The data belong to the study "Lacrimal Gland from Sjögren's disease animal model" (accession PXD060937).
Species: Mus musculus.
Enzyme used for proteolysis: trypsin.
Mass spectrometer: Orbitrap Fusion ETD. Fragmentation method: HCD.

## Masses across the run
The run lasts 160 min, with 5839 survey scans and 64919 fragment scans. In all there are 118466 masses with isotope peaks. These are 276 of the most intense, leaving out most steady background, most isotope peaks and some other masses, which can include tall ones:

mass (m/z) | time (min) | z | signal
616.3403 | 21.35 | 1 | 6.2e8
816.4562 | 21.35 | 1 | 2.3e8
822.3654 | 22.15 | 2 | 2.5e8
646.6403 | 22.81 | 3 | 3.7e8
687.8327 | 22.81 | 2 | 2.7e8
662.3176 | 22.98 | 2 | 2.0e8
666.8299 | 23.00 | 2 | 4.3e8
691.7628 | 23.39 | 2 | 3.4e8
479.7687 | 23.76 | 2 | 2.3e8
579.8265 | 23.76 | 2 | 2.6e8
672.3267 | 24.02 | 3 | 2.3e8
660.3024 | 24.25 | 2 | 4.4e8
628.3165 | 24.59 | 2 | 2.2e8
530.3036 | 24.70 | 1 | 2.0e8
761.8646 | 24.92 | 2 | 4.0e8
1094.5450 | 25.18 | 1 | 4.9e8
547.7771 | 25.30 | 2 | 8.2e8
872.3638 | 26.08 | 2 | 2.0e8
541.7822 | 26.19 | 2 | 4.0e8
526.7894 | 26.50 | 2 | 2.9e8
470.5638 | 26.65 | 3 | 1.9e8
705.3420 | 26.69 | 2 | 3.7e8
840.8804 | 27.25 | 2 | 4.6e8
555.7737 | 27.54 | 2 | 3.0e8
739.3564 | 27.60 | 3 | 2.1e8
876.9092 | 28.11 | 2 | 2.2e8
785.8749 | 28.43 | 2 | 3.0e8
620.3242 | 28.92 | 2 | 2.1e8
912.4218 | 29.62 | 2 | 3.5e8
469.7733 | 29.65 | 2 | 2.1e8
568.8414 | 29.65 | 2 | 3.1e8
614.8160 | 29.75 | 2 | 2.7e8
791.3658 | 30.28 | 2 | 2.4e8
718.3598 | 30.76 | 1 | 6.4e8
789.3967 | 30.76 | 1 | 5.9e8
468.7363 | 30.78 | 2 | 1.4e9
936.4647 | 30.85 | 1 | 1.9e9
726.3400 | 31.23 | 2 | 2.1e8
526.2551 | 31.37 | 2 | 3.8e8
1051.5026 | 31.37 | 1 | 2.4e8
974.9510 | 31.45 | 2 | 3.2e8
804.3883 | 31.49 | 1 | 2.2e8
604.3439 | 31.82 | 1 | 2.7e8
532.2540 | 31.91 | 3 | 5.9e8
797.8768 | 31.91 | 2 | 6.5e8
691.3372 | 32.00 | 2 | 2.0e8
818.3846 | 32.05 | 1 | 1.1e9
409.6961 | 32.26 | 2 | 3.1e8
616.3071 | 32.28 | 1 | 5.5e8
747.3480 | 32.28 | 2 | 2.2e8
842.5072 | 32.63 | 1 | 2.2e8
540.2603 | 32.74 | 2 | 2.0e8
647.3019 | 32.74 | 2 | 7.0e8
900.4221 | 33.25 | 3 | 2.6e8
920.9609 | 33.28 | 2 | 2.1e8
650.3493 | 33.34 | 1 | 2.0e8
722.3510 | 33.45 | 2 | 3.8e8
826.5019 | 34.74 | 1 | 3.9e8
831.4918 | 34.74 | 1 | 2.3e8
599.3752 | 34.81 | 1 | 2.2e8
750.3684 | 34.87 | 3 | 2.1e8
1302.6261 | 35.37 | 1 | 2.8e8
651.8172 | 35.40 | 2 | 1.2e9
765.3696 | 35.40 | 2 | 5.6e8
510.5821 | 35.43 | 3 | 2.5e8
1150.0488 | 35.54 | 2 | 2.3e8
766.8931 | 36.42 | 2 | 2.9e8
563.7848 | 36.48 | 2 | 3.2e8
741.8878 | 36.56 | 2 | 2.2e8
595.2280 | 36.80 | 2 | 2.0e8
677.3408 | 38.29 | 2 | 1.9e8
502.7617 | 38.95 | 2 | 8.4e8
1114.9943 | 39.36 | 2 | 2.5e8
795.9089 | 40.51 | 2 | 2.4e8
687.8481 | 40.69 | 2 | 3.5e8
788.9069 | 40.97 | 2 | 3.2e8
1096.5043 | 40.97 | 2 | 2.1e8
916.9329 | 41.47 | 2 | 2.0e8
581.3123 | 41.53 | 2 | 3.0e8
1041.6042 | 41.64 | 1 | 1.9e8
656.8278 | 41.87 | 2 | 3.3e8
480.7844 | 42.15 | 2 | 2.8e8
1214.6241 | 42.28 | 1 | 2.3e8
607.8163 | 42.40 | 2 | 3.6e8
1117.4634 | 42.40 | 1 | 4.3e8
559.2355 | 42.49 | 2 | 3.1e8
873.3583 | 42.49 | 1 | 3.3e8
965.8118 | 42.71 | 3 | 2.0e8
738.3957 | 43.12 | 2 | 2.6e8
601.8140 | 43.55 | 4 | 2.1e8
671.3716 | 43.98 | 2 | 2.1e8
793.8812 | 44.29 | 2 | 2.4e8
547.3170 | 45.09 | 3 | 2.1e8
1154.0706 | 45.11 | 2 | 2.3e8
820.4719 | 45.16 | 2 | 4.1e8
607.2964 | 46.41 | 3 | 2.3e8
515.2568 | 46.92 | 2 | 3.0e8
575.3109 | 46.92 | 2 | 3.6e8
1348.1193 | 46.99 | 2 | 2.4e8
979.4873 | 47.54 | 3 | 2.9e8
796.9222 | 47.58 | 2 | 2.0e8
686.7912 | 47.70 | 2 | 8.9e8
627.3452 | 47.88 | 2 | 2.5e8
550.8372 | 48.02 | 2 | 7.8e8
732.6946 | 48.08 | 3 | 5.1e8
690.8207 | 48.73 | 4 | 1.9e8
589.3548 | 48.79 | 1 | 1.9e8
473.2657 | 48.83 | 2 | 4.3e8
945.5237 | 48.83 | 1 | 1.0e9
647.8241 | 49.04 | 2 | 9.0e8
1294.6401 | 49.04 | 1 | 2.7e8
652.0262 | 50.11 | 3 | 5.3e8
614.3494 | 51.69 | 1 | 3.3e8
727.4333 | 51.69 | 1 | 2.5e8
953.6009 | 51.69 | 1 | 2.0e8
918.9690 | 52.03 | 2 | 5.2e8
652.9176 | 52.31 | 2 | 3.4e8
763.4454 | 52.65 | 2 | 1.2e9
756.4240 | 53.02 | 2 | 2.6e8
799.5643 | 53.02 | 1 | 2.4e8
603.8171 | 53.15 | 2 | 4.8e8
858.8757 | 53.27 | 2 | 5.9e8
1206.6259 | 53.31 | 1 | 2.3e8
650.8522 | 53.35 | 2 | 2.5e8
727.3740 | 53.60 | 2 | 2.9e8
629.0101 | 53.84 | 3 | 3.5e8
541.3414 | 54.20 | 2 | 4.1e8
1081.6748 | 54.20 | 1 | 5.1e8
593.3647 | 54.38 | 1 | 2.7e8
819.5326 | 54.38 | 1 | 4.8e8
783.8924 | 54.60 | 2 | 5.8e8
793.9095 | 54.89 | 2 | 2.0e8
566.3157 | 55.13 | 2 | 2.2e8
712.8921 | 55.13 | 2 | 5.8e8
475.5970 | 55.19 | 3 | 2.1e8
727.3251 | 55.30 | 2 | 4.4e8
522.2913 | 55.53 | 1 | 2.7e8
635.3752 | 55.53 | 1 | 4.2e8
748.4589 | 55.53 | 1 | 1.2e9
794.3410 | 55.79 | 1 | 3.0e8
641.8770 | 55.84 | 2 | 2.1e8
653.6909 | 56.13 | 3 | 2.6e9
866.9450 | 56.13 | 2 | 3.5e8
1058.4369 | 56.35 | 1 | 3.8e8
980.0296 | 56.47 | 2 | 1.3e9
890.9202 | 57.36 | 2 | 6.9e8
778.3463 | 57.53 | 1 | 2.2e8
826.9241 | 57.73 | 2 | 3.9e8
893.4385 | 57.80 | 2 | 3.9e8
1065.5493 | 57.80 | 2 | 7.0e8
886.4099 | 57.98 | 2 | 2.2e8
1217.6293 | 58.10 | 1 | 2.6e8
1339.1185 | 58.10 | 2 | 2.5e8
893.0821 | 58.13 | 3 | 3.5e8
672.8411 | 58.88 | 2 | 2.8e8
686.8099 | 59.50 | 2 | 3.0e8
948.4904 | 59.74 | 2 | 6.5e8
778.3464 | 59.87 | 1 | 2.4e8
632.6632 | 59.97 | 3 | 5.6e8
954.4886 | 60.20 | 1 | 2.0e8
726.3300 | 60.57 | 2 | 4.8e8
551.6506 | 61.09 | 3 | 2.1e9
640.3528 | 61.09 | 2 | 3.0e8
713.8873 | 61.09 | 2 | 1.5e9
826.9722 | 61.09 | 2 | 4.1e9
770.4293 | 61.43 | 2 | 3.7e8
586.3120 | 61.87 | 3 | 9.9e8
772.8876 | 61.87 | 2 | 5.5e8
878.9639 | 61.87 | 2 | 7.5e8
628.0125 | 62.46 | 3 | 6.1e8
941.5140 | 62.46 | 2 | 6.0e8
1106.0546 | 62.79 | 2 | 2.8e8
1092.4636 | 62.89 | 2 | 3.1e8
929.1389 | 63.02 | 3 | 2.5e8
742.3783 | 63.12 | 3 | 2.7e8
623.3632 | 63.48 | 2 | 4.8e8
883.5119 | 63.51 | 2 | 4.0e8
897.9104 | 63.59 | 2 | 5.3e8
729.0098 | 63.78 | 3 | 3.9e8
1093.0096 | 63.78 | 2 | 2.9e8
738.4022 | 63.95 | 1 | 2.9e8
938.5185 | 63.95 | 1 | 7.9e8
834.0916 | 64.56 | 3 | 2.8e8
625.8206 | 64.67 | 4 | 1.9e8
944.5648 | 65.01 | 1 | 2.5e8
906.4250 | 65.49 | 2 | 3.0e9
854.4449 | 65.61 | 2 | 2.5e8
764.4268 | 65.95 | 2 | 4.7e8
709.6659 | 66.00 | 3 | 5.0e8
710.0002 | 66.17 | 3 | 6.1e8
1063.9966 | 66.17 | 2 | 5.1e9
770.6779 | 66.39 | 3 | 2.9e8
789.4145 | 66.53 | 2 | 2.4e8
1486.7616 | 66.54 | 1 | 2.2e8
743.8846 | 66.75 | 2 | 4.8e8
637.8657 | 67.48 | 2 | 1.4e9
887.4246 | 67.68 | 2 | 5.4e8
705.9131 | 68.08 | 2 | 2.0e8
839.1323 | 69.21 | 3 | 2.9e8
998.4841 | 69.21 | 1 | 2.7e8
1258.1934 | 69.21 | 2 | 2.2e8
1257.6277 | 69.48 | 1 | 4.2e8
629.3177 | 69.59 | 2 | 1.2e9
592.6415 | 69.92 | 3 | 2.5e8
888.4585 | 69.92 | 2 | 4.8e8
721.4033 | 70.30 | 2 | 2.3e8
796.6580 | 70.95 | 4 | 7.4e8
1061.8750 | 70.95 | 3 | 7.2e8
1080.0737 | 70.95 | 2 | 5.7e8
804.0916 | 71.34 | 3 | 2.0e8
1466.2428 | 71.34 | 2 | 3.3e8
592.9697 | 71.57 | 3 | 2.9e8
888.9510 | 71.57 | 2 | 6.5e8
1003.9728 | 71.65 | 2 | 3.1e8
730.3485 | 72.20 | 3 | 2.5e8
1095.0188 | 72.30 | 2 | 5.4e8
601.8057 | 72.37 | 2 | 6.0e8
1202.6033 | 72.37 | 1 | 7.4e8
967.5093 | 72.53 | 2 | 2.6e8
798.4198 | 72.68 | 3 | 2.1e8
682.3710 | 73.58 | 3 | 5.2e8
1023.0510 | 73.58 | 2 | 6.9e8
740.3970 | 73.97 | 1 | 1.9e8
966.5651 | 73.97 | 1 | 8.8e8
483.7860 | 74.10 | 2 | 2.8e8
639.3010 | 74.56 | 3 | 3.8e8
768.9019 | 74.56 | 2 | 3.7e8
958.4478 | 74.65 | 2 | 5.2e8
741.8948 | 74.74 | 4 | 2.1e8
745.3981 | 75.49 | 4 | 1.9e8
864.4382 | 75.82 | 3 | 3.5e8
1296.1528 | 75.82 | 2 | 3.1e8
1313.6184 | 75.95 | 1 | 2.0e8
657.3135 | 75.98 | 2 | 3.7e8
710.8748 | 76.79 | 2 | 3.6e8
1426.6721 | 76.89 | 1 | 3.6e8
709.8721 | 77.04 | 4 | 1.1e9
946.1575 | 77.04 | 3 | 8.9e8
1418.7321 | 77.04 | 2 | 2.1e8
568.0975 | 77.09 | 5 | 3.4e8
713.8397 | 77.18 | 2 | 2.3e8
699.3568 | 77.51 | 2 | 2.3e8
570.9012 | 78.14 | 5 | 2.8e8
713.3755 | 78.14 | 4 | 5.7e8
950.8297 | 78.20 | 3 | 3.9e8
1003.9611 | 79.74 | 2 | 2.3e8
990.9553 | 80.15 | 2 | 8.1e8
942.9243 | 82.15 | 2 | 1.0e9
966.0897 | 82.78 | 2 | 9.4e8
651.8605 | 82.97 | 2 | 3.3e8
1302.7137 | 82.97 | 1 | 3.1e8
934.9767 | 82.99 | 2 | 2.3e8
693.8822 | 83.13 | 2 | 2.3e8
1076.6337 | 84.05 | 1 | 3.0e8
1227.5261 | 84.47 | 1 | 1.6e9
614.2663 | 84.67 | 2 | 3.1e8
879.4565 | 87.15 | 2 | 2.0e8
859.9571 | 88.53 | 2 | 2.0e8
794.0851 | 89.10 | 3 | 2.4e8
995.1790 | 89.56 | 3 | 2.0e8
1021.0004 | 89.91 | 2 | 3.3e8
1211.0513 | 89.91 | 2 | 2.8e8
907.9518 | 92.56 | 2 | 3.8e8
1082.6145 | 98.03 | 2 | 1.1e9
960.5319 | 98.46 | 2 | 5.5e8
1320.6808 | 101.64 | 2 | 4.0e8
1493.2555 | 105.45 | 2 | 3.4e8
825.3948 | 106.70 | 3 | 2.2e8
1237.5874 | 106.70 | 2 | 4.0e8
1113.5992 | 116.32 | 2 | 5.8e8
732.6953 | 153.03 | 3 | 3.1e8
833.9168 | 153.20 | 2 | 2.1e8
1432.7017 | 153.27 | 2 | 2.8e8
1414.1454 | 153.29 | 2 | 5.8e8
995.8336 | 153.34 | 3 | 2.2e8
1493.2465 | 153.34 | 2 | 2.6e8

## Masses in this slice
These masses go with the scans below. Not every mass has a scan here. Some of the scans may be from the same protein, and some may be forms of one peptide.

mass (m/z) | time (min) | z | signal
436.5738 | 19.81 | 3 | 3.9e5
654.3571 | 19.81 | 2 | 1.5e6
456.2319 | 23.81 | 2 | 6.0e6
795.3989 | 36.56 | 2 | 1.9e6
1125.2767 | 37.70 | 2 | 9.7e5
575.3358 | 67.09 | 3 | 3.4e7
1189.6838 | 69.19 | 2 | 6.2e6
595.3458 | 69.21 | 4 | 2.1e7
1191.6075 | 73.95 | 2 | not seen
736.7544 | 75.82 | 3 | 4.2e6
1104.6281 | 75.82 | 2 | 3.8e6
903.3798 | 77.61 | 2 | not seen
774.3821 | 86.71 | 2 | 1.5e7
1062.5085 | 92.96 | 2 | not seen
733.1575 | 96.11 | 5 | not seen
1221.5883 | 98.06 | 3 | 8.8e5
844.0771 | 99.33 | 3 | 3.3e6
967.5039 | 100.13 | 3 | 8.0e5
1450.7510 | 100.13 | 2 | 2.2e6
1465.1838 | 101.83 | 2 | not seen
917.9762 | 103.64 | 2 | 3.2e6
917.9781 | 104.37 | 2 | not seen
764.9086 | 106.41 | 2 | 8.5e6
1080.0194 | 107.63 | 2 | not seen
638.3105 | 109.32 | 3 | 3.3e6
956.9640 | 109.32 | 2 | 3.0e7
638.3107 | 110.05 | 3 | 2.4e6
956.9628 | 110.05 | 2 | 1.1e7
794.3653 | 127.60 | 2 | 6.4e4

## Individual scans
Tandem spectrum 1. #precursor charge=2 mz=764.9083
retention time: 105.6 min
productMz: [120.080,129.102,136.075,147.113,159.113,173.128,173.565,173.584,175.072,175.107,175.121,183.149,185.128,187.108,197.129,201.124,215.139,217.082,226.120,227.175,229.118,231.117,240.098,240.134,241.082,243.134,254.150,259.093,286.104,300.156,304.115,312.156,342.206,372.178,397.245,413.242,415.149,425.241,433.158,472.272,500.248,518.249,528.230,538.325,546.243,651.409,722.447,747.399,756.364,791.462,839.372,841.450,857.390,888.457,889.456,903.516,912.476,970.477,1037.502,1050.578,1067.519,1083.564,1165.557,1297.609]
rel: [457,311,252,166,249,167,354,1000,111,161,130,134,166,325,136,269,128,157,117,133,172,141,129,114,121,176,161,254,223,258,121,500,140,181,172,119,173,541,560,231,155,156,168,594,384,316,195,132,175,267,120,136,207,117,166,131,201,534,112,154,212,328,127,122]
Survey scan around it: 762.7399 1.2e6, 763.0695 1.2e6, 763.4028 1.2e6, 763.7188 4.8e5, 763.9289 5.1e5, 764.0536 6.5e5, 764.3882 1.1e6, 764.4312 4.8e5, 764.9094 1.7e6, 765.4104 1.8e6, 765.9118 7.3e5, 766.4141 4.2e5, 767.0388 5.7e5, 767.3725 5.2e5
Putative peptide: SSEELPVDIILASVG
Conf.: 0.99
Other contenders: none close
Protein: Coatomer subunit gamma-1 (Copg1, Q9QZE5)
Fragment ions: 175.07: b2 | 175.11: y2 | 286.10: b3-18 | 304.12: b3 | 312.16: int PVD | 342.21: int DII | 372.18: int EEL | 415.15: b4-18 | 425.24: int LPVD | 433.16: b4 | 518.25: a5 | 528.23: b5-18 | 538.33: int PVDII | 546.24: b5 | 651.41: int PVDIIL | 857.39: b8 | 970.48: b9 | 1083.56: b10

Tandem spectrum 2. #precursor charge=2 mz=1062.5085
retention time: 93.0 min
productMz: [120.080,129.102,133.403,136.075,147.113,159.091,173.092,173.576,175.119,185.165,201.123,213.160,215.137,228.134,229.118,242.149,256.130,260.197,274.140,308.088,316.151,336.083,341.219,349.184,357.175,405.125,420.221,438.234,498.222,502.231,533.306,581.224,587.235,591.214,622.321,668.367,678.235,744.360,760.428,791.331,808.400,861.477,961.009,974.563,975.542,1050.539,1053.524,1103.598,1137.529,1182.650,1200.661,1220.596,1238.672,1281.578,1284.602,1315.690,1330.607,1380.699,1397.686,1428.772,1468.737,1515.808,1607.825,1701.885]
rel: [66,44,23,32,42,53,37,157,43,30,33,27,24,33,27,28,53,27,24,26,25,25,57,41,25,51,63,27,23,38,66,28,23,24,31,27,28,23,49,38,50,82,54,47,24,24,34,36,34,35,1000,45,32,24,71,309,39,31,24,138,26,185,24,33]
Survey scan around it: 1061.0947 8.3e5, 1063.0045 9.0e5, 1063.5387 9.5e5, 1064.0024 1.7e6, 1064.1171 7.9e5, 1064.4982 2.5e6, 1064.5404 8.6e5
Putative peptide: TATC[+45.9877]WSLDPELTNILASSR
Conf.: 0.99
Other contenders: none close
Protein: Angiotensin-converting enzyme (Ace, P09470)
Fragment ions: 159.09: imm. W | 173.09: b2 | 175.12: y1 | 201.12: int SL | 215.14: int LT | 228.13: int NI | 229.12: int LD | 256.13: b3-18 | 274.14: b3 | 308.09: int C[+45.9877]W-28 | 316.15: int SLD | 336.08: int C[+45.9877]W | 341.22: int NIL | 349.18: y3 | 405.13: b4-18 | 420.22: y4 | 502.23: int WSLD | 533.31: y5 | 591.21: b5-18 | 668.37: int PELTNI | 678.24: b6-18 | 760.43: y7 | 791.33: b7-18 | 861.48: y8 | 974.56: y9 | 1103.60: y10 | 1182.65: y11-18 | 1200.66: y11 | 1315.69: y12 | 1428.77: y13 | 1515.81: y14 | 1701.89: y15

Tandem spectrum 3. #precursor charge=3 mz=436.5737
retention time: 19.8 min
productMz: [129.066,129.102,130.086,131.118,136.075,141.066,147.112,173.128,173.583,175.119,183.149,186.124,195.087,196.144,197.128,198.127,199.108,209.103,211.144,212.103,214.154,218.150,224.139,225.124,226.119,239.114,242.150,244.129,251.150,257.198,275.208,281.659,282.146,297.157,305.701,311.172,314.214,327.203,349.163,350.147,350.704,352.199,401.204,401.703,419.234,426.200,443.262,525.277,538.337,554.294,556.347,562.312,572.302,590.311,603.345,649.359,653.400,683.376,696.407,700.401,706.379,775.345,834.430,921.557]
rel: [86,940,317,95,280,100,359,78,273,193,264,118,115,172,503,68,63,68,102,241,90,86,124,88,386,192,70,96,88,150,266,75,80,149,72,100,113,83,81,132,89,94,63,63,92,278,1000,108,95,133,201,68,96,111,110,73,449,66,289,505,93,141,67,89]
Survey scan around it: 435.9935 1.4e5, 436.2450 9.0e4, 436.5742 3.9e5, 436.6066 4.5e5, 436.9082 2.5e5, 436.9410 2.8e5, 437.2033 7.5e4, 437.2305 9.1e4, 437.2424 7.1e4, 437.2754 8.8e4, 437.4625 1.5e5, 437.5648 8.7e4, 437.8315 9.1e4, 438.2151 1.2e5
Putative peptide: QLQTHPNVDKK
Conf.: 0.99
Other contenders: none close
Protein: Coatomer subunit delta (Arcn1, Q5XJY5)
Fragment ions: 129.10: y1-18 | 130.09: y1-17 | 147.11: y1 | 214.15: a2 | 224.14: b2-18 | 225.12: b2-17 | 242.15: b2 | 257.20: y2-18 | 275.21: y2 | 311.17: int PNV | 349.16: int HPN | 350.70: y6(2+) | 352.20: b3-18 | 401.20: b7-18(2+) | 401.70: b7-17(2+) | 419.23: y7(2+) | 426.20: int PNVD | 525.28: y9-17(2+) | 554.29: int PNVDK | 572.30: b10-18(2+) | 590.31: b5-18 | 603.35: y5 | 683.38: y6-17 | 700.40: y6

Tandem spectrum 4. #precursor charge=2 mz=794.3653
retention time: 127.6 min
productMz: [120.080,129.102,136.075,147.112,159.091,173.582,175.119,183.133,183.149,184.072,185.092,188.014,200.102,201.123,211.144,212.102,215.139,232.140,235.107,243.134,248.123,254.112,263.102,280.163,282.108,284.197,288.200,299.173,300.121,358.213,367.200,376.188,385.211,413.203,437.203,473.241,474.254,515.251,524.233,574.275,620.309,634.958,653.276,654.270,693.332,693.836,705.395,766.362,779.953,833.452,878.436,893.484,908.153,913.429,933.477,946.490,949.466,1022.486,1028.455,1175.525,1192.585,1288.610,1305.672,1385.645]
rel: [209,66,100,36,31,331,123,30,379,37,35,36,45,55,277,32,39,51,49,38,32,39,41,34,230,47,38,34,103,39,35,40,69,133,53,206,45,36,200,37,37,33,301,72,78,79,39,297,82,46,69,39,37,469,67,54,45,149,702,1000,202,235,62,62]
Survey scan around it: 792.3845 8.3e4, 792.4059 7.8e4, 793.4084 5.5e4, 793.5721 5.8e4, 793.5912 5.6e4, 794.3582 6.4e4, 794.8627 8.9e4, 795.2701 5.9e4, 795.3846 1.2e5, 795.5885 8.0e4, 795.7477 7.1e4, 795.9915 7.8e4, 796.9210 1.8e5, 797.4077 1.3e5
Putative peptide: DSPLFDFIESC[+45.9877]LR
Conf.: 0.99
Other contenders: none close
Protein: Coatomer subunit gamma-1 (Copg1, Q9QZE5)
Fragment ions: 120.08: imm. F | 175.12: y1 | 183.15: int PL-28 | 185.09: int SP | 211.14: int PL | 215.14: int IE-28 | 235.11: int FD-28 | 243.13: int IE | 263.10: int FD | 282.11: b3-18 | 288.20: y2 | 300.12: b3 | 358.21: int PLF | 376.19: int LFD | 385.21: a4 | 413.20: b4 | 437.20: y3 | 473.24: int PLFD | 524.23: y4 | 620.31: int PLFDF | 653.28: y5 | 693.33: y11(2+) | 693.84: y11(2+) isotope | 766.36: y6 | 913.43: y7 | 1028.46: y8 | 1175.53: y9 | 1288.61: y10 | 1385.65: y11

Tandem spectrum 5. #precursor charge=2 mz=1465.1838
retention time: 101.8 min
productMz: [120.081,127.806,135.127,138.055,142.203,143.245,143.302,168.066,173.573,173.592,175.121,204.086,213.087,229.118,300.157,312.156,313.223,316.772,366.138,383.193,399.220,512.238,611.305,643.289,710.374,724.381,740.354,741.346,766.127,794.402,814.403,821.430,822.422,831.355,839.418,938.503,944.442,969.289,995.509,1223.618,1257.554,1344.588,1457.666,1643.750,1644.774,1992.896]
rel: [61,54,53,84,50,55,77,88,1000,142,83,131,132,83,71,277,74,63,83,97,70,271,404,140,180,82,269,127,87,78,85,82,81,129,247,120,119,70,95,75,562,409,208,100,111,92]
Putative peptide: VEPDVAEVVGYQWLSPSEATEC[+45.9877]FLSK
Conf.: 0.85
Other contenders: something else, probability 0.15
Protein: Acyl-coenzyme A diphosphatase NUDT19 (Nudt19, P11930)
Fragment ions: 120.08: imm. F | 229.12: b2 | 300.16: int VAE | 312.16: int PDV | 383.19: int PDVA | 512.24: int PDVAE | 611.31: b6 | 740.35: b7 | 839.42: b8 | 995.51: b10 | 1257.55: y11 | 1344.59: y12 | 1457.67: y13 | 1643.75: y14

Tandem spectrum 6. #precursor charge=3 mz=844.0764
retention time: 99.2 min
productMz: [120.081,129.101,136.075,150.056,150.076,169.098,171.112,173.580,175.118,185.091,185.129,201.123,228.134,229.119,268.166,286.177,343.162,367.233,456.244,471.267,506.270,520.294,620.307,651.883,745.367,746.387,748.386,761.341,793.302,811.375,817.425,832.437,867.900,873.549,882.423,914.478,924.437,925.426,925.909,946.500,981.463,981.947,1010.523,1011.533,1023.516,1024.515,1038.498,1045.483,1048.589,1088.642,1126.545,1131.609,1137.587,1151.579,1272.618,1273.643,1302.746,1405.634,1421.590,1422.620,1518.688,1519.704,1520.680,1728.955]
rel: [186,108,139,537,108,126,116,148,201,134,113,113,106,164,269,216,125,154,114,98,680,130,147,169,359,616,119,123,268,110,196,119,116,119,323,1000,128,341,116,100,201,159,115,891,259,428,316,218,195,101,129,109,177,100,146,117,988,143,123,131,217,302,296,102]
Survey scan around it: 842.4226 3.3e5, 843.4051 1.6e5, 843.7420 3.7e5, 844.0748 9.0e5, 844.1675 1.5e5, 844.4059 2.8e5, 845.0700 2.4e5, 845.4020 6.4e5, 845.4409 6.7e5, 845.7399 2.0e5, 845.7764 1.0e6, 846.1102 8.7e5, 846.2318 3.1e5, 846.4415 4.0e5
Putative peptide: LDINLLDNVVNC[+45.9877]LYHGEGAQQR
Conf.: 0.90
Other contenders: none close
Protein: Exportin-1 (Xpo1, Q6P5F9)
Fragment ions: 136.08: imm. Y | 175.12: y1 | 201.12: a2 | 229.12: b2 | 456.24: b4 | 745.37: y7 | 882.42: y8 | 981.46: y17(2+) | 1045.48: y9 | 1151.58: y20(2+) | 1421.59: y12 | 1520.68: y13
Probably mixed in: LGIDDLVHFDFMDPPAPETLMR, 3+, precursor 843.74. Ions: 171.11: b2 | 520.29: y4 | 746.39: y6 | 817.43: y7 | 914.48: y8 | 1011.53: y9 | 1519.70: y13

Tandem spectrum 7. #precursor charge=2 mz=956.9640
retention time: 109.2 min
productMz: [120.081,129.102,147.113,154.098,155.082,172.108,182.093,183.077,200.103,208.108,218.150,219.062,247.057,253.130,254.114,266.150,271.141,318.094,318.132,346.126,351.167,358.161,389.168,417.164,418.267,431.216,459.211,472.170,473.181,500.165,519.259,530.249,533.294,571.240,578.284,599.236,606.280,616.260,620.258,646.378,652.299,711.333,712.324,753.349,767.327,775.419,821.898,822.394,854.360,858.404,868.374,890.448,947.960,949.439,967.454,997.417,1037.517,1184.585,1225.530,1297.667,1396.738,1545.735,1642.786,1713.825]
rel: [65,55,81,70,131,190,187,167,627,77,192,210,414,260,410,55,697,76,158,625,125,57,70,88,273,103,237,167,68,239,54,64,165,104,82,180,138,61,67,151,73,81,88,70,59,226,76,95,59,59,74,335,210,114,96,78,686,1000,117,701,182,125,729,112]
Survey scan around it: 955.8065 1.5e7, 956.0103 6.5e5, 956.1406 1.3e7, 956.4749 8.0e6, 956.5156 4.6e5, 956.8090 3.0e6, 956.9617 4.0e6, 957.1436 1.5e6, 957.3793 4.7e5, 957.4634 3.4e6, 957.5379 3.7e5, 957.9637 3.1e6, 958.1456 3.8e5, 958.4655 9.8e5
Putative peptide: QAAPC[+45.9877]VLFFDELDSIAK
Conf.: 0.99
Other contenders: none close
Protein: Transitional endoplasmic reticulum ATPase (Vcp, Q01853)
Fragment ions: 120.08: imm. F | 129.10: y1-18 | 147.11: y1 | 172.11: a2 | 182.09: b2-18 | 183.08: b2-17 | 200.10: b2 | 218.15: y2 | 219.06: int PC[+45.9877]-28 | 247.06: int PC[+45.9877] | 253.13: b3-18 | 254.11: b3-17 | 271.14: b3 | 318.09: int APC[+45.9877] | 346.13: int PC[+45.9877]V | 351.17: b4-17 | 358.16: int DEL | 417.16: int APC[+45.9877]V | 418.27: y4 | 459.21: int PC[+45.9877]VL | 500.17: b5-17 | 519.26: y9(2+) | 533.29: y5 | 599.24: b6-17 | 606.28: int PC[+45.9877]VLF | 616.26: b6 | 646.38: y6 | 711.33: b7-18 | 753.35: int PC[+45.9877]VLFF | 775.42: y7 | 821.90: y14(2+) | 822.39: y14(2+) isotope | 858.40: b8-18 | 890.45: y8 | 947.96: prec-18(2+) | 1037.52: y9 | 1184.59: y10 | 1297.67: y11 | 1396.74: y12 | 1545.74: y13 | 1642.79: y14 | 1713.83: y15

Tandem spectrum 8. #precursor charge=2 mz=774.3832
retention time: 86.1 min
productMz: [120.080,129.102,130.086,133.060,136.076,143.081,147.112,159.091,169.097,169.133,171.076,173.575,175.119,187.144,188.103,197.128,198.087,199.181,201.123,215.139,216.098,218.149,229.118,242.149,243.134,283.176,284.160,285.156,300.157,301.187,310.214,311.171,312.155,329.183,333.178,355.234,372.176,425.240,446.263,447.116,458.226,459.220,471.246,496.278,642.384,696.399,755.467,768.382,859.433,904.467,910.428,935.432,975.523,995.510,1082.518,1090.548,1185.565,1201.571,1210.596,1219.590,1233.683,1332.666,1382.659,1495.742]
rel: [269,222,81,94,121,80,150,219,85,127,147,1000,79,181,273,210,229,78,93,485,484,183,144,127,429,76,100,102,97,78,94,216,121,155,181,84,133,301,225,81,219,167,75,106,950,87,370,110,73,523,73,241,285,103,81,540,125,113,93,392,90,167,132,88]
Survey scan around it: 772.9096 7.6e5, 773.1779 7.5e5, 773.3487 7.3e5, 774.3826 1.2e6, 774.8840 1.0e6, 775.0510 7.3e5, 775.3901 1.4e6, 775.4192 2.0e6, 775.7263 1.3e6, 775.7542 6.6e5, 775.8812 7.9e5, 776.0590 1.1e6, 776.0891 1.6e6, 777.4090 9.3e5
Putative peptide: NTLEWC[+45.9877]LPVIDAK
Conf.: 0.99
Other contenders: none close
Protein: Coatomer subunit delta (Arcn1, Q5XJY5)
Fragment ions: 129.10: y1-18 | 130.09: y1-17 | 147.11: y1 | 159.09: imm. W | 169.13: int PV-28 | 187.14: int TL-28 | 188.10: a2 | 197.13: int PV | 198.09: b2-18 | 201.12: y2-17 | 215.14: int TL | 216.10: b2 | 218.15: y2 | 229.12: int ID | 243.13: int LE | 300.16: int IDA | 301.19: a3 | 310.21: int LPV | 311.17: b3-18 | 312.16: b3-17 | 329.18: b3 | 333.18: y3 | 425.24: int PVID | 446.26: y4 | 458.23: b4 | 496.28: int PVIDA | 642.38: y6 | 755.47: y7 | 904.47: y8 | 1090.55: y9 | 1201.57: y10-18 | 1219.59: y10 | 1332.67: y11

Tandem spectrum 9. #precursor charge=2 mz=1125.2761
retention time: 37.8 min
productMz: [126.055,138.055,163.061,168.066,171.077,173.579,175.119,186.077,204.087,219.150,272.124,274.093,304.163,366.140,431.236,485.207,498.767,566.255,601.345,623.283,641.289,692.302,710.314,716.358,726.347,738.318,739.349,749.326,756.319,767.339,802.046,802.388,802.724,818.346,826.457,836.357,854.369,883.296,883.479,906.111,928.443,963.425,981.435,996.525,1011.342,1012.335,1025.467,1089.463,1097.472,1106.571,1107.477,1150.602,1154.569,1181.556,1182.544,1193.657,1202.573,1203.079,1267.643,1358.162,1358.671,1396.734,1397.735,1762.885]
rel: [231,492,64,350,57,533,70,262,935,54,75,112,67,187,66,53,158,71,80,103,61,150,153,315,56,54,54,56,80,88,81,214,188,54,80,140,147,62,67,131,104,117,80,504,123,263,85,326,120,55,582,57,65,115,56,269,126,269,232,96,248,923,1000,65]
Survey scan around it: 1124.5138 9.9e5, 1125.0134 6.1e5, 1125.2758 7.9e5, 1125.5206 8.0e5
Putative peptide: no peptide assigned

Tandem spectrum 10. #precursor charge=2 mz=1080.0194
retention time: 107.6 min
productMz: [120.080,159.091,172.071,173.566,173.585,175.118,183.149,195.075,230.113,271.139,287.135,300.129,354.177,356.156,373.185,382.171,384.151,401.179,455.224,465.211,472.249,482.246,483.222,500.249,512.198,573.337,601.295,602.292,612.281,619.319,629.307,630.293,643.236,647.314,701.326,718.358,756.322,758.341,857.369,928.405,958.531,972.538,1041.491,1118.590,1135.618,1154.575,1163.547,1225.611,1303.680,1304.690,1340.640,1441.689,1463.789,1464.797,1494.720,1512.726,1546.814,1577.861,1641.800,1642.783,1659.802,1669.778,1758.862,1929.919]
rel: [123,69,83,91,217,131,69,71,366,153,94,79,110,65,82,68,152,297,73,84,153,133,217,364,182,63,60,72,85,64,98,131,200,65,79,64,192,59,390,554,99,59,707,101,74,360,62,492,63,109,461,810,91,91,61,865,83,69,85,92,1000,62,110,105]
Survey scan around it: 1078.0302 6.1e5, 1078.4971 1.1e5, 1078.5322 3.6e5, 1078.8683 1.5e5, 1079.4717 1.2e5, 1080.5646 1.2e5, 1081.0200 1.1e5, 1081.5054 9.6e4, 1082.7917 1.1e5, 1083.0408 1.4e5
Putative peptide: TQGNVFATDAILATLMSC[+45.9877]TR
Conf.: 0.99
Other contenders: none close
Protein: Eukaryotic translation initiation factor 3 subunit D (Eif3d, O70194)
Fragment ions: 120.08: imm. F | 172.07: int GN | 175.12: y1 | 230.11: b2 | 271.14: int GNV | 287.14: b3 | 300.13: int QGN | 373.19: a4 | 384.15: b4-17 | 401.18: b4 | 472.25: a5 | 483.22: b5-17 | 500.25: b5 | 512.20: y4 | 619.32: a6 | 629.31: b6-18 | 630.29: b6-17 | 643.24: y5 | 647.31: b6 | 701.33: b7-17 | 718.36: b7 | 756.32: y6 | 857.37: y7 | 928.41: y8 | 1041.49: y9 | 1154.58: y10 | 1225.61: y11 | 1340.64: y12 | 1441.69: y13 | 1494.72: y14-18 | 1512.73: y14 | 1659.80: y15 | 1758.86: y16 | 1929.92: y18

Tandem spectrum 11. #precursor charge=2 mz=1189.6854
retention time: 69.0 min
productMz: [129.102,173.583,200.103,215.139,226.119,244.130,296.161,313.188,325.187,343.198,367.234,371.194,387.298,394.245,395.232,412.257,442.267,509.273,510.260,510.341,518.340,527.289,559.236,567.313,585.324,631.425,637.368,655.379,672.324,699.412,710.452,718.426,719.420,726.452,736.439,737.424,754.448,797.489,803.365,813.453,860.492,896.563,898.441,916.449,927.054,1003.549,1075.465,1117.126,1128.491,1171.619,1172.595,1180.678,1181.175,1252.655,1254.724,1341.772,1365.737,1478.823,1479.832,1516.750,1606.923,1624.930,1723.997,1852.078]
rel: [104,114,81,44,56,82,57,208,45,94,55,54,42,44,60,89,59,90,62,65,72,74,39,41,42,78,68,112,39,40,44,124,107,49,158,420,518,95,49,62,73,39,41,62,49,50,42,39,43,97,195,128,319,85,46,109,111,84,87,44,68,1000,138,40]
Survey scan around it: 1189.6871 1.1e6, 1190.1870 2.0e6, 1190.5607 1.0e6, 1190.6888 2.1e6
Putative peptide: QAIVDKVPSVSSSALVSSLHLLK
Conf.: 0.99
Other contenders: none close
Protein: Coatomer subunit gamma-1 (Copg1, Q9QZE5)
Fragment ions: 129.10: y1-18 | 200.10: b2 | 244.13: int DK | 296.16: b3-17 | 313.19: b3 | 343.20: int VDK | 371.19: int PSVS | 394.25: b4-18 | 395.23: b4-17 | 412.26: b4 | 442.27: int VDKV | 509.27: b5-18 | 510.26: b5-17 | 510.34: y4 | 527.29: b5 | 637.37: b6-18 | 655.38: b6 | 710.45: y6 | 726.45: a7 | 736.44: b7-18 | 737.42: b7-17 | 754.45: b7 | 797.49: y7 | 896.56: y8 | 1003.55: b20(2+) | 1180.68: prec-18(2+) | 1181.18: prec-17(2+) | 1341.77: y13 | 1606.92: y16-18 | 1624.93: y16 | 1724.00: y17 | 1852.08: y18

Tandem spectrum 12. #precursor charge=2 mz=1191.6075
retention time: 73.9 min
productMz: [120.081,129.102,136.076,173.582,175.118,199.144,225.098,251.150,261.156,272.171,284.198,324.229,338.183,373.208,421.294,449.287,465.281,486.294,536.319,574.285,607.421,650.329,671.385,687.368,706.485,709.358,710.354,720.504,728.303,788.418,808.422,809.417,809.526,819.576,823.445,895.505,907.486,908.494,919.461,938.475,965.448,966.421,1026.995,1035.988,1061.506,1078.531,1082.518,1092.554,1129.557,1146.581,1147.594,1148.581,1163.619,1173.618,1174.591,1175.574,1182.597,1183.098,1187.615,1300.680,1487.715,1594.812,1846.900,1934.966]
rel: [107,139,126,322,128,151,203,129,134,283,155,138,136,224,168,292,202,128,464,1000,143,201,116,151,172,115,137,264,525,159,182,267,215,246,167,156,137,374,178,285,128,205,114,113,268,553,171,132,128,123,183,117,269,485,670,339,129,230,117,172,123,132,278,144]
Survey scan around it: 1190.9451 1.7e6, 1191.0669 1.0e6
Putative peptide: VVIHSPYVYEIYMTLPSENK
Conf.: 0.99
Other contenders: none close
Protein: Acyl-coenzyme A diphosphatase NUDT19 (Nudt19, P11930)
Fragment ions: 129.10: y1-18 | 136.08: imm. Y | 199.14: b2 | 261.16: y2 | 338.18: int IHS | 421.29: a4 | 449.29: b4 | 536.32: b5 | 574.29: y5 | 687.37: y6 | 788.42: y7 | 895.51: b8 | 919.46: y8 | 1027.00: y17-18(2+) | 1035.99: y17(2+) | 1082.52: y9 | 1092.55: y18(2+) | 1182.60: prec-18(2+) | 1183.10: prec-17(2+) | 1187.62: b10 | 1300.68: b11 | 1487.72: y12 | 1594.81: b13 | 1846.90: y15

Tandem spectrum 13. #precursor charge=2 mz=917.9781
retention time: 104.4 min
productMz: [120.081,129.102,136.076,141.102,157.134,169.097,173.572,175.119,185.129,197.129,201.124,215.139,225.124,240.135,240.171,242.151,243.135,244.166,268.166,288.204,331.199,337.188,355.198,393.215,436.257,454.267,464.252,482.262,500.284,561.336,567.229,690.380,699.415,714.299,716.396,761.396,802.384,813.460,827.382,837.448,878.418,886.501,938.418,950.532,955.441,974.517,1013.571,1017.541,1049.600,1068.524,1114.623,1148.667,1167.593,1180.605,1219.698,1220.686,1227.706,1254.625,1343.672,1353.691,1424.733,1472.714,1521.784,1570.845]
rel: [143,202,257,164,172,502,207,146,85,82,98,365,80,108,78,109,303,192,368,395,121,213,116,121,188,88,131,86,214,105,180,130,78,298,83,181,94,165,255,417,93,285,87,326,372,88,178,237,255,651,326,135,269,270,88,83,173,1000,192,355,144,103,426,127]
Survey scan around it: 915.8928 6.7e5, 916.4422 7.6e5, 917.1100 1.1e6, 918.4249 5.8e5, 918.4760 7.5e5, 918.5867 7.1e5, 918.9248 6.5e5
Putative peptide: ELAPAVSVLQLFC[+45.9877]SSPK
Conf.: 0.99
Other contenders: none close
Protein: Coatomer subunit gamma-1 (Copg1, Q9QZE5) (or a close relative)
Fragment ions: 120.08: imm. F | 129.10: y1-18 | 141.10: int AP-28 | 157.13: int LA-28 | 169.10: int AP | 185.13: int LA | 215.14: a2 | 225.12: b2-18 | 240.14: int APA | 242.15: int LQ | 243.14: b2 | 244.17: y2 | 268.17: int PAV | 331.20: y3 | 355.20: int PAVS | 393.22: b4-18 | 454.27: a5 | 464.25: b5-18 | 482.26: b5 | 567.23: y5 | 714.30: y6 | 761.40: y14(2+) | 827.38: y7 | 938.42: y8-17 | 955.44: y8 | 1068.52: y9 | 1167.59: y10 | 1254.63: y11 | 1353.69: y12 | 1424.73: y13 | 1521.78: y14
Probably mixed in: IKEDEDDKTVMDLAVVLFETATLR, 3+, precursor 917.81. Ions: 175.12: y1 | 288.20: y2 | 561.34: y5 | 690.38: y6 | 837.45: y7 | 950.53: y8 | 1049.60: y9 | 1148.67: y10

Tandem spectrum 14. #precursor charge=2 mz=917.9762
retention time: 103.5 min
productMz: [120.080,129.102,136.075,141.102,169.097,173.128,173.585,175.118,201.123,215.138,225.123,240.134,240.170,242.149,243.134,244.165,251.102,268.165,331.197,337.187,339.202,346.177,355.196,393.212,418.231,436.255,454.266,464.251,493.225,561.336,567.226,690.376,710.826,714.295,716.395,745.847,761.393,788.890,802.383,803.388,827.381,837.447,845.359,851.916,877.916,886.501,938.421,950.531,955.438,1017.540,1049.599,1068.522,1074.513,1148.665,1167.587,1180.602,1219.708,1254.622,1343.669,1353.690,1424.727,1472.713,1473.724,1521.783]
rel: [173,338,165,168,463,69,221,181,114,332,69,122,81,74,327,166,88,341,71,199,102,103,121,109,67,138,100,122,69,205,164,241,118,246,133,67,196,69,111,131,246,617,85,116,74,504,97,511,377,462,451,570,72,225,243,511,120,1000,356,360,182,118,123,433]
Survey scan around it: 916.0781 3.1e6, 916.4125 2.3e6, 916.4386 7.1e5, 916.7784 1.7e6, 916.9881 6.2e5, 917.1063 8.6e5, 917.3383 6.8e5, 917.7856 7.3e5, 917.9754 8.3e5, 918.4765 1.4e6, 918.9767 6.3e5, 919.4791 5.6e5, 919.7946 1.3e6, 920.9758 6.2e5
Same precursor as scan 13. The peaks in common include that scan's y8, y9, y10, y11, y12, y13, y14 and y14(2+).
Putative peptide: ELAPAVSVLQLFC[+45.9877]SSPK
Conf.: 0.99
Other contenders: none close
Protein: Coatomer subunit gamma-1 (Copg1, Q9QZE5) (or a close relative)
Fragment ions: 120.08: imm. F | 129.10: y1-18 | 215.14: a2 | 225.12: b2-18 | 240.13: int APA | 243.13: b2 | 244.17: y2 | 268.17: int PAV | 331.20: y3 | 339.20: int APAV | 355.20: int PAVS | 393.21: b4-18 | 418.23: y4 | 454.27: int PAVSV | 464.25: b5-18 | 567.23: y5 | 714.30: y6 | 761.39: y14(2+) | 827.38: y7 | 955.44: y8 | 1068.52: y9 | 1167.59: y10 | 1254.62: y11 | 1353.69: y12 | 1424.73: y13 | 1521.78: y14

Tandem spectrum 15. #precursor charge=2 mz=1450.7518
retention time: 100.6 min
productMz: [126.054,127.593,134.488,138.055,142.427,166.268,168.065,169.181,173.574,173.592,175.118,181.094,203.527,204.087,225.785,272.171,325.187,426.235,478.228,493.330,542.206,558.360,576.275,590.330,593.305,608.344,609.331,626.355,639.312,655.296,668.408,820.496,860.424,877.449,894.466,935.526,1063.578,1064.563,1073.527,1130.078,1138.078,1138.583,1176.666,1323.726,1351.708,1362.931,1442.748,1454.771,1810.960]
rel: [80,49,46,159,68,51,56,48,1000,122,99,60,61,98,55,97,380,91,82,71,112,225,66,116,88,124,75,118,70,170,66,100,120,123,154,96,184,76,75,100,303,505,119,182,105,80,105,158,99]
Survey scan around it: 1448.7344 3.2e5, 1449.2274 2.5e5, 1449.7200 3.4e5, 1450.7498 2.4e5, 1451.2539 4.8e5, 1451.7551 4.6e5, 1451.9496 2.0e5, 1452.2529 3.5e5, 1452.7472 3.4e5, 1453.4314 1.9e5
Putative peptide: ISTPLNPGNPVNNQMFIQDYVANLLK
Conf.: 0.90
Other contenders: none close
Protein: Exportin-1 (Xpo1, Q6P5F9)
Fragment ions: 325.19: int PLN | 426.24: int TPLN | 558.36: y5 | 593.31: int PLNPGN | 608.34: b6-18 | 609.33: b6-17 | 626.36: b6 | 820.50: y7 | 877.45: b9-17 | 894.47: b9 | 935.53: y8 | 1063.58: y9 | 1138.08: y20(2+) | 1138.58: y20(2+) isotope | 1176.67: y10 | 1323.73: y11 | 1454.77: y12

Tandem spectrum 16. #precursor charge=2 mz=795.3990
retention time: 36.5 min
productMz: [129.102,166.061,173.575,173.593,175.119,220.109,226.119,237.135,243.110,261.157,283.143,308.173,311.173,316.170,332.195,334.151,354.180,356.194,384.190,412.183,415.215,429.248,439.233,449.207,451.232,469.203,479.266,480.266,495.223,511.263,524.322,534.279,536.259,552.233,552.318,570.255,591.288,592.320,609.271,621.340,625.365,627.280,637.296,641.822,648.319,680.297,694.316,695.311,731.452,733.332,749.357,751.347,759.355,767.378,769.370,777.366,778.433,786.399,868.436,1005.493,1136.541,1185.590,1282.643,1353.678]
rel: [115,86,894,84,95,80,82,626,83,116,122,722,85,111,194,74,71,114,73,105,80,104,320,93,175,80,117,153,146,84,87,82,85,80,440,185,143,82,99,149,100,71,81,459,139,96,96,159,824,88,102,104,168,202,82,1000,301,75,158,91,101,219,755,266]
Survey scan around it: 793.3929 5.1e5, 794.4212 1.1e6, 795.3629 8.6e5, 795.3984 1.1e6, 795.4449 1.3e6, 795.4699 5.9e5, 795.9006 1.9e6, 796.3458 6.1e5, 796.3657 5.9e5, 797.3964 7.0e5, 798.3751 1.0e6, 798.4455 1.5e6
Putative peptide: VHAPPINMESVHMK
Conf.: 0.90
Other contenders: none close
Protein: Coatomer subunit delta (Arcn1, Q5XJY5)
Fragment ions: 129.10: y1-18 | 237.14: b2 | 308.17: b3 | 415.22: y3 | 536.26: y9-17(2+) | 641.82: y11(2+) | 648.32: b12-17(2+) | 786.40: prec-18(2+) | 1185.59: y10 | 1282.64: y11 | 1353.68: y12

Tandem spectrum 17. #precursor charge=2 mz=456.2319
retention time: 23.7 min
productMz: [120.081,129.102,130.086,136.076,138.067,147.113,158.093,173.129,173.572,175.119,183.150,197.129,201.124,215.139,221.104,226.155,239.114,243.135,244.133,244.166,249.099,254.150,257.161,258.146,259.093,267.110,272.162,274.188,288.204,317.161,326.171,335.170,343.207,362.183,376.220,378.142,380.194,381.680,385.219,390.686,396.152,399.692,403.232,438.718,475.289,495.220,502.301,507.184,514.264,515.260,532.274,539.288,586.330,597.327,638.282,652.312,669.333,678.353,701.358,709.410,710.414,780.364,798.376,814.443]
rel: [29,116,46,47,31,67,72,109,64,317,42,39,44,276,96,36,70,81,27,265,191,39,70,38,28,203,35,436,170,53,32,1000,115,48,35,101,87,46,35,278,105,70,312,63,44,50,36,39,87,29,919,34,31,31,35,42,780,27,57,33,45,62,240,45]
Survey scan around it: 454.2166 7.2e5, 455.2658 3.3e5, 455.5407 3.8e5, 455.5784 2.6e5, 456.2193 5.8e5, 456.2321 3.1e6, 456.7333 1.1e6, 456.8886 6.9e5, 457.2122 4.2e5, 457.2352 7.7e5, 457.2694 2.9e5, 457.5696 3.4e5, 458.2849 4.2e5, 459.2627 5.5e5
Putative peptide: LEHEEVR
Conf.: 0.99
Other contenders: none close
Protein: Coatomer subunit gamma-1 (Copg1, Q9QZE5)
Fragment ions: 158.09: y1-17 | 175.12: y1 | 215.14: a2 | 239.11: int EH-28 | 243.14: b2 | 249.10: int EH-18 | 257.16: y2-17 | 259.09: int EE | 267.11: int EH | 274.19: y2 | 335.17: y5(2+) | 362.18: b3-18 | 378.14: int EHE-18 | 380.19: b3 | 385.22: y3-18 | 390.69: y6-18(2+) | 396.15: int EHE | 399.69: y6(2+) | 403.23: y3 | 495.22: int HEEV | 514.26: y4-18 | 532.27: y4 | 638.28: b5 | 652.31: y5-17 | 669.33: y5 | 780.36: y6-18 | 798.38: y6

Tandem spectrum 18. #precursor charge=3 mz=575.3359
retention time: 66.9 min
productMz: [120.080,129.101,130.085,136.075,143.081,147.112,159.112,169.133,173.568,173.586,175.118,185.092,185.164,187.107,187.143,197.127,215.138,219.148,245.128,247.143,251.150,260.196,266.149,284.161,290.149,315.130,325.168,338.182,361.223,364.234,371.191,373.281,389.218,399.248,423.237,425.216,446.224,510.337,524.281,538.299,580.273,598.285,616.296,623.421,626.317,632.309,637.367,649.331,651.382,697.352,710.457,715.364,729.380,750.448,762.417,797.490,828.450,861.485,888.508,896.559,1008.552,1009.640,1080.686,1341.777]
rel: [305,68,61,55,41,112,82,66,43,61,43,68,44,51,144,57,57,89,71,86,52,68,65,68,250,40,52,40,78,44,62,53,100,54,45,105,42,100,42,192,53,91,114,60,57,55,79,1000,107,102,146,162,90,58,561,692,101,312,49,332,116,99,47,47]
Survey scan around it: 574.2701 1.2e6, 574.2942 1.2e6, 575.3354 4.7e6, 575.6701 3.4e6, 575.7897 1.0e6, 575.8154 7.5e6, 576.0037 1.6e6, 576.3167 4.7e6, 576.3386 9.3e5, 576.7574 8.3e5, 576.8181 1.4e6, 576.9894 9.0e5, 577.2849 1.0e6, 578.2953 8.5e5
Relative to scan 11, this peptide measures about 654.37 Da lighter. Recurring here: scan 11's y4, y6, y7, y8 and y13.
Putative peptide: VPSVSSSALVSSLHLLK
Conf.: 0.99
Other contenders: none close
Protein: Coatomer subunit gamma-1 (Copg1, Q9QZE5)
Fragment ions: 129.10: y1-18 | 130.09: y1-17 | 147.11: y1 | 169.13: a2 | 187.14: y3(2+) | 197.13: b2 | 260.20: y2 | 266.15: b3-18 | 284.16: b3 | 338.18: int SLH | 364.23: int LHL | 371.19: int PSVS | 373.28: y3 | 399.25: y7(2+) | 425.22: int SSLH | 510.34: y4 | 623.42: y5 | 626.32: b7-18 | 697.35: b8-18 | 710.46: y6 | 715.36: b8 | 797.49: y7 | 828.45: b9 | 896.56: y8 | 1009.64: y9 | 1080.69: y10 | 1341.78: y13
Probably mixed in: AAFVLPEFTR, 2+, precursor 575.82. Ions: 143.08: b2 | 175.12: y1 | 290.15: b3 | 389.22: b4 | 423.24: y3 | 649.33: y5 | 762.42: y6 | 861.49: y7 | 1008.55: y8

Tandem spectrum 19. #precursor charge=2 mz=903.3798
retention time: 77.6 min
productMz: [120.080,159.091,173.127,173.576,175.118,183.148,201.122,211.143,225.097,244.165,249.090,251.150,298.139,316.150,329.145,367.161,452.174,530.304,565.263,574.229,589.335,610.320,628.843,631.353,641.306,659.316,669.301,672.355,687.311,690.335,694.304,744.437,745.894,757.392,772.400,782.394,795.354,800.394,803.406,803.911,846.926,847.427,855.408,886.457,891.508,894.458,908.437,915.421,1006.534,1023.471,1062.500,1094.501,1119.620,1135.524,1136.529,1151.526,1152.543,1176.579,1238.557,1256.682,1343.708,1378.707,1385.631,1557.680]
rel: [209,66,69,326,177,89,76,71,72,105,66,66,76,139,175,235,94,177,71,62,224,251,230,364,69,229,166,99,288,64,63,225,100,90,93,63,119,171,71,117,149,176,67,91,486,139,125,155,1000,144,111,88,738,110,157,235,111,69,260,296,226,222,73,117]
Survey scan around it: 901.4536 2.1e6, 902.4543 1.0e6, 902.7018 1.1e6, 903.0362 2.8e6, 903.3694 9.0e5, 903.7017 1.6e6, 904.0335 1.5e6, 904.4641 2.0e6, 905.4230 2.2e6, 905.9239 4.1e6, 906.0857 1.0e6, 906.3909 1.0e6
Putative peptide: M[+15.9949]TN[+0.9840]GFSGADLTEIC[+45.9877]QR
Conf.: 0.90
Other contenders: none close
Protein: Transitional endoplasmic reticulum ATPase (Vcp, Q01853)
Fragment ions: 120.08: imm. F | 175.12: y1 | 249.09: b2 | 452.17: y3 | 565.26: y4 | 694.30: y5 | 795.35: y6 | 908.44: y7 | 1023.47: y8 | 1094.50: y9 | 1151.53: y10 | 1238.56: y11 | 1385.63: y12 | 1557.68: y14

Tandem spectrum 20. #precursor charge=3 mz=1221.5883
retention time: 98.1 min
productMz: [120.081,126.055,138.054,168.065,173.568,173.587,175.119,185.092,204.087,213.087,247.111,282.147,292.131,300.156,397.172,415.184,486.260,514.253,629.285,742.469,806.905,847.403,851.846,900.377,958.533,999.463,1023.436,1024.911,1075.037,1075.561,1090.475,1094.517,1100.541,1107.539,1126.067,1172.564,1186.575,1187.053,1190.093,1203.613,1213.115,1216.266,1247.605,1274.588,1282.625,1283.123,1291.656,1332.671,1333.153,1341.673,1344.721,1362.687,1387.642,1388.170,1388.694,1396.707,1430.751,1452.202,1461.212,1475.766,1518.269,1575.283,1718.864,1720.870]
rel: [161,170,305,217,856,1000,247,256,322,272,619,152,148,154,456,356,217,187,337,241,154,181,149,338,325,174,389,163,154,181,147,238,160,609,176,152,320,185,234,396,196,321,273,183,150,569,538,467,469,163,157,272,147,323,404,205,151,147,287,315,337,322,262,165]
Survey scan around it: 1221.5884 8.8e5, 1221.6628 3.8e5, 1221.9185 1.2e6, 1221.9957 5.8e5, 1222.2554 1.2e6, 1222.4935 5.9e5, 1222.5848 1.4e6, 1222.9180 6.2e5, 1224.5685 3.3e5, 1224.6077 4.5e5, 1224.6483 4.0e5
Putative peptide: LADDVDLEQVAN[+0.9840]ETHGHVGADLAALC[+45.9877]SEAALQAIR
Conf.: 0.95
Other contenders: none close
Protein: Transitional endoplasmic reticulum ATPase (Vcp, Q01853)
Fragment ions: 175.12: y1 | 282.15: b3-18 | 300.16: b3 | 397.17: b4-18 | 415.18: b4 | 486.26: a5 | 514.25: b5 | 629.29: b6 | 742.47: y7 | 958.53: y9 | 999.46: b9 | 1075.04: y21(2+) | 1094.52: b21(2+) | 1107.54: y10 | 1186.58: b23(2+) | 1190.09: y23(2+) | 1203.61: y11-17 | 1247.61: y24(2+) | 1274.59: y25-17(2+) | 1283.12: y25(2+) | 1291.66: y12 | 1332.67: y26(2+) | 1362.69: y13 | 1387.64: b27-18(2+) | 1388.17: y27-17(2+) | 1396.71: y27(2+) | 1452.20: y28-18(2+) | 1461.21: y28(2+) | 1475.77: y14 | 1575.28: y30(2+) | 1718.86: y17

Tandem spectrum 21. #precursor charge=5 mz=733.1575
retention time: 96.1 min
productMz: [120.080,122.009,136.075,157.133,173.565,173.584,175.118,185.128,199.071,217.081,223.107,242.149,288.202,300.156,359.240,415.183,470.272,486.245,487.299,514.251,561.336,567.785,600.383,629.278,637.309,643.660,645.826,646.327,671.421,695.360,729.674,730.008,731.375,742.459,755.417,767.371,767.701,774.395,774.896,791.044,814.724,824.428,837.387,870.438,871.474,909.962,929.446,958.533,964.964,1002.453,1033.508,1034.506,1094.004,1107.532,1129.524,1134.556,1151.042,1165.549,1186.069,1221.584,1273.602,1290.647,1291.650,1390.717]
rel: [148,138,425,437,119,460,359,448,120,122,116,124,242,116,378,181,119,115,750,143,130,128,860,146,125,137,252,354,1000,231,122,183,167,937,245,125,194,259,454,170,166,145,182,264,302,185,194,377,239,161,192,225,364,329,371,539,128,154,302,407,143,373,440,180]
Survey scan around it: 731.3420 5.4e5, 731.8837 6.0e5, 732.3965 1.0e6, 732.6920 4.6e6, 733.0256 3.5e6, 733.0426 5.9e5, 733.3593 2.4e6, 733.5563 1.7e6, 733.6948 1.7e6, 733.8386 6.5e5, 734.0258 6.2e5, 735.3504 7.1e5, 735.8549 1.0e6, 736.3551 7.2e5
Relative to scan 20, the neutral mass is about 0.99 Da lighter. The peaks in common include scan 20's b4, b5, b6, y1, y7, y9, y10 and y12. Moved by the same mass, divided by the ion's charge: that scan's b21(2+) to 1094.00, b23(2+) to 1186.07.
Putative peptide: LADDVDLEQVANETHGHVGADLAALC[+45.9877]SEAALQAIR
Conf.: 0.99
Other contenders: none close
Protein: Transitional endoplasmic reticulum ATPase (Vcp, Q01853)
Fragment ions: 157.13: a2 | 175.12: y1 | 185.13: b2 | 199.07: int SE-18 | 217.08: int SE | 242.15: int LQ | 288.20: y2 | 300.16: b3 | 359.24: y3 | 415.18: b4 | 470.27: y4-17 | 487.30: y4 | 514.25: b5 | 600.38: y5 | 629.28: b6 | 646.33: y12(2+) | 671.42: y6 | 729.67: b21(3+) | 730.01: b21(3+) isotope | 742.46: y7 | 767.37: b22(3+) | 767.70: b22(3+) isotope | 791.04: b23(3+) | 814.72: b24(3+) | 958.53: y9 | 1094.00: b21(2+) | 1107.53: y10 | 1186.07: b23(2+) | 1221.58: b24(2+) | 1291.65: y12

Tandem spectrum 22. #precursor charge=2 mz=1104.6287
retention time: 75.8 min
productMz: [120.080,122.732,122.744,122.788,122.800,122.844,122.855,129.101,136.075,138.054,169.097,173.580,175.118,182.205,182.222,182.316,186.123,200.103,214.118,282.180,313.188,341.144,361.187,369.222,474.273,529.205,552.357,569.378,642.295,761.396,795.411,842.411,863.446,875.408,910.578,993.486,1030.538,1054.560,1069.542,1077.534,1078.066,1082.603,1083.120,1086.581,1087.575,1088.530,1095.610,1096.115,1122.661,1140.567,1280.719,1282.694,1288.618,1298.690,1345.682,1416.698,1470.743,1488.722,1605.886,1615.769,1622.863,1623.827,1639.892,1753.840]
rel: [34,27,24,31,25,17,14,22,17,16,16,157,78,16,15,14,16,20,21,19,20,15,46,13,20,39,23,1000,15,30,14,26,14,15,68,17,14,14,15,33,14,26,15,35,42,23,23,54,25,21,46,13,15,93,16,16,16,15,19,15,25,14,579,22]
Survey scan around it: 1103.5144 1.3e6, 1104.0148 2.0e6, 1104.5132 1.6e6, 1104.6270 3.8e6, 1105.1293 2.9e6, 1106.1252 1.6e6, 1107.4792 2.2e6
Putative peptide: NVFIIGATNRPDIIDPAILR
Conf.: 0.90
Other contenders: none close
Protein: Transitional endoplasmic reticulum ATPase (Vcp, Q01853)
Fragment ions: 120.08: imm. F | 169.10: int PA | 175.12: y1 | 186.12: a2 | 214.12: b2 | 282.18: int PAI | 361.19: b3 | 474.27: b4 | 552.36: y5-17 | 569.38: y5 | 910.58: y8 | 1095.61: prec-18(2+) | 1096.12: prec-17(2+) | 1122.66: y10 | 1298.69: b12 | 1622.86: b15-17 | 1639.89: b15

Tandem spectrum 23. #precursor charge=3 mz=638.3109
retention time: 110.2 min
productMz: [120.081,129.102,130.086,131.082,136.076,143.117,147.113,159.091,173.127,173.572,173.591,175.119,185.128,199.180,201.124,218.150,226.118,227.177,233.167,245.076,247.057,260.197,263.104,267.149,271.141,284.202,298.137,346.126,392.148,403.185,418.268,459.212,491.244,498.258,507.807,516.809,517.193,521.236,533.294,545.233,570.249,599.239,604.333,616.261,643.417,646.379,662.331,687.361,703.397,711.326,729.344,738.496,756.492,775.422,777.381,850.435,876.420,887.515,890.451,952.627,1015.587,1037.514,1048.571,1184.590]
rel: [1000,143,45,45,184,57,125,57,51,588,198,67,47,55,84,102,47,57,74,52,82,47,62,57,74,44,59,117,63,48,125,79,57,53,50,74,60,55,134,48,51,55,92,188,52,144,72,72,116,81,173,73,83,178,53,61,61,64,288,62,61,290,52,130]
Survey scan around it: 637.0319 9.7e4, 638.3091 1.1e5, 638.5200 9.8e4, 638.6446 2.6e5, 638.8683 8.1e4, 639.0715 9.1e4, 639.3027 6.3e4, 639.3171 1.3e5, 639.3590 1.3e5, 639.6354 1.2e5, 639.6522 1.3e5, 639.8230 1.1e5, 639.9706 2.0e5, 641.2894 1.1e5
Same neutral mass as scan 7, at another charge. Shared peaks include that scan's y2, y4, y5, y6, y7, y8, y9 and y10.
Putative peptide: QAAPC[+45.9877]VLFFDELDSIAK
Conf.: 0.99
Other contenders: none close
Protein: Transitional endoplasmic reticulum ATPase (Vcp, Q01853)
Fragment ions: 120.08: imm. F | 129.10: y1-18 | 130.09: y1-17 | 147.11: y1 | 185.13: int IA | 201.12: y2-17 | 218.15: y2 | 245.08: int DE | 247.06: int PC[+45.9877] | 263.10: int FD | 267.15: y5(2+) | 271.14: b3 | 346.13: int PC[+45.9877]V | 392.15: int FDE | 418.27: y4 | 459.21: int PC[+45.9877]VL | 517.19: b5 | 533.29: y5 | 599.24: b6-17 | 616.26: b6 | 646.38: y6 | 711.33: b7-18 | 729.34: b7 | 775.42: y7 | 876.42: b8 | 890.45: y8 | 1037.51: y9 | 1184.59: y10

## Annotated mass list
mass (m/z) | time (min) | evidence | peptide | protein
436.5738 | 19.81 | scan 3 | QLQTHPNVDKK | Arcn1
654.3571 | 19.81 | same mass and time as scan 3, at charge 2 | QLQTHPNVDKK | Arcn1
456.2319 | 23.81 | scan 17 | LEHEEVR | Copg1
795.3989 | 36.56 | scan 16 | VHAPPINMESVHMK | Arcn1
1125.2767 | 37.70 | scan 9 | unknown | -
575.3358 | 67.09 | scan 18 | VPSVSSSALVSSLHLLK | Copg1
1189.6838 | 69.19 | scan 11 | QAIVDKVPSVSSSALVSSLHLLK | Copg1
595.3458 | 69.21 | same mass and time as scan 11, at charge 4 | QAIVDKVPSVSSSALVSSLHLLK | Copg1
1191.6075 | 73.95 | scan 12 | VVIHSPYVYEIYMTLPSENK | Nudt19
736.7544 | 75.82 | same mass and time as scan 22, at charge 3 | NVFIIGATNRPDIIDPAILR | Vcp
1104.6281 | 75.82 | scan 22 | NVFIIGATNRPDIIDPAILR | Vcp
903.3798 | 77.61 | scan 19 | M[+15.9949]TN[+0.9840]GFSGADLTEIC[+45.9877]QR | Vcp
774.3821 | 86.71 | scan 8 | NTLEWC[+45.9877]LPVIDAK | Arcn1
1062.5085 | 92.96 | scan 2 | TATC[+45.9877]WSLDPELTNILASSR | Ace
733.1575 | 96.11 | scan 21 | LADDVDLEQVANETHGHVGADLAALC[+45.9877]SEAALQAIR | Vcp
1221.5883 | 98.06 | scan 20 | LADDVDLEQVAN[+0.9840]ETHGHVGADLAALC[+45.9877]SEAALQAIR | Vcp
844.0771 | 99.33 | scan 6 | LDINLLDNVVNC[+45.9877]LYHGEGAQQR | Xpo1
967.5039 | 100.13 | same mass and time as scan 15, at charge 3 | ISTPLNPGNPVNNQMFIQDYVANLLK | Xpo1
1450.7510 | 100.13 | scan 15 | ISTPLNPGNPVNNQMFIQDYVANLLK | Xpo1
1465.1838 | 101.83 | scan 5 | VEPDVAEVVGYQWLSPSEATEC[+45.9877]FLSK | Nudt19
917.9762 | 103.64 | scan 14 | ELAPAVSVLQLFC[+45.9877]SSPK | Copg1 (or a close relative)
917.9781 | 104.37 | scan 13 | ELAPAVSVLQLFC[+45.9877]SSPK | Copg1 (or a close relative)
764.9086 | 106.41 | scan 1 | SSEELPVDIILASVG | Copg1
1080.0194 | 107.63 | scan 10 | TQGNVFATDAILATLMSC[+45.9877]TR | Eif3d
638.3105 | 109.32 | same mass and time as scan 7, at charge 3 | QAAPC[+45.9877]VLFFDELDSIAK | Vcp
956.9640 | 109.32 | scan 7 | QAAPC[+45.9877]VLFFDELDSIAK | Vcp
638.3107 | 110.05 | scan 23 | QAAPC[+45.9877]VLFFDELDSIAK | Vcp
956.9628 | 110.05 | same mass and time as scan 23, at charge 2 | QAAPC[+45.9877]VLFFDELDSIAK | Vcp
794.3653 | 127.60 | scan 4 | DSPLFDFIESC[+45.9877]LR | Copg1

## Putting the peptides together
- Scans 1, 4, 11, 13, 14, 17 and 18: 6 peptides of Coatomer subunit gamma-1 (Copg1, Q9QZE5). These scans cover residues 146-168, 248-260, 284-300, 482-488 and 860-874 of its 874 residues. 1 of the peptides could also come from a close relative.
- Scans 3, 8 and 16: 3 peptides of Coatomer subunit delta (Arcn1, Q5XJY5). These scans cover residues 264-277, 326-336 and 436-448 of its 511 residues.
- Scans 5 and 12: 2 peptides of Acyl-coenzyme A diphosphatase NUDT19 (Nudt19, P11930). These scans cover residues 206-231 and 321-340 of its 357 residues.
- Scans 6 and 15: 2 peptides of Exportin-1 (Xpo1, Q6P5F9). These scans cover residues 23-44 and 958-983 of its 1071 residues.
- Scans 7, 19, 20, 21, 22 and 23: 4 peptides of Transitional endoplasmic reticulum ATPase (Vcp, Q01853). These scans cover residues 390-424, 568-584, 616-635 and 678-693 of its 806 residues.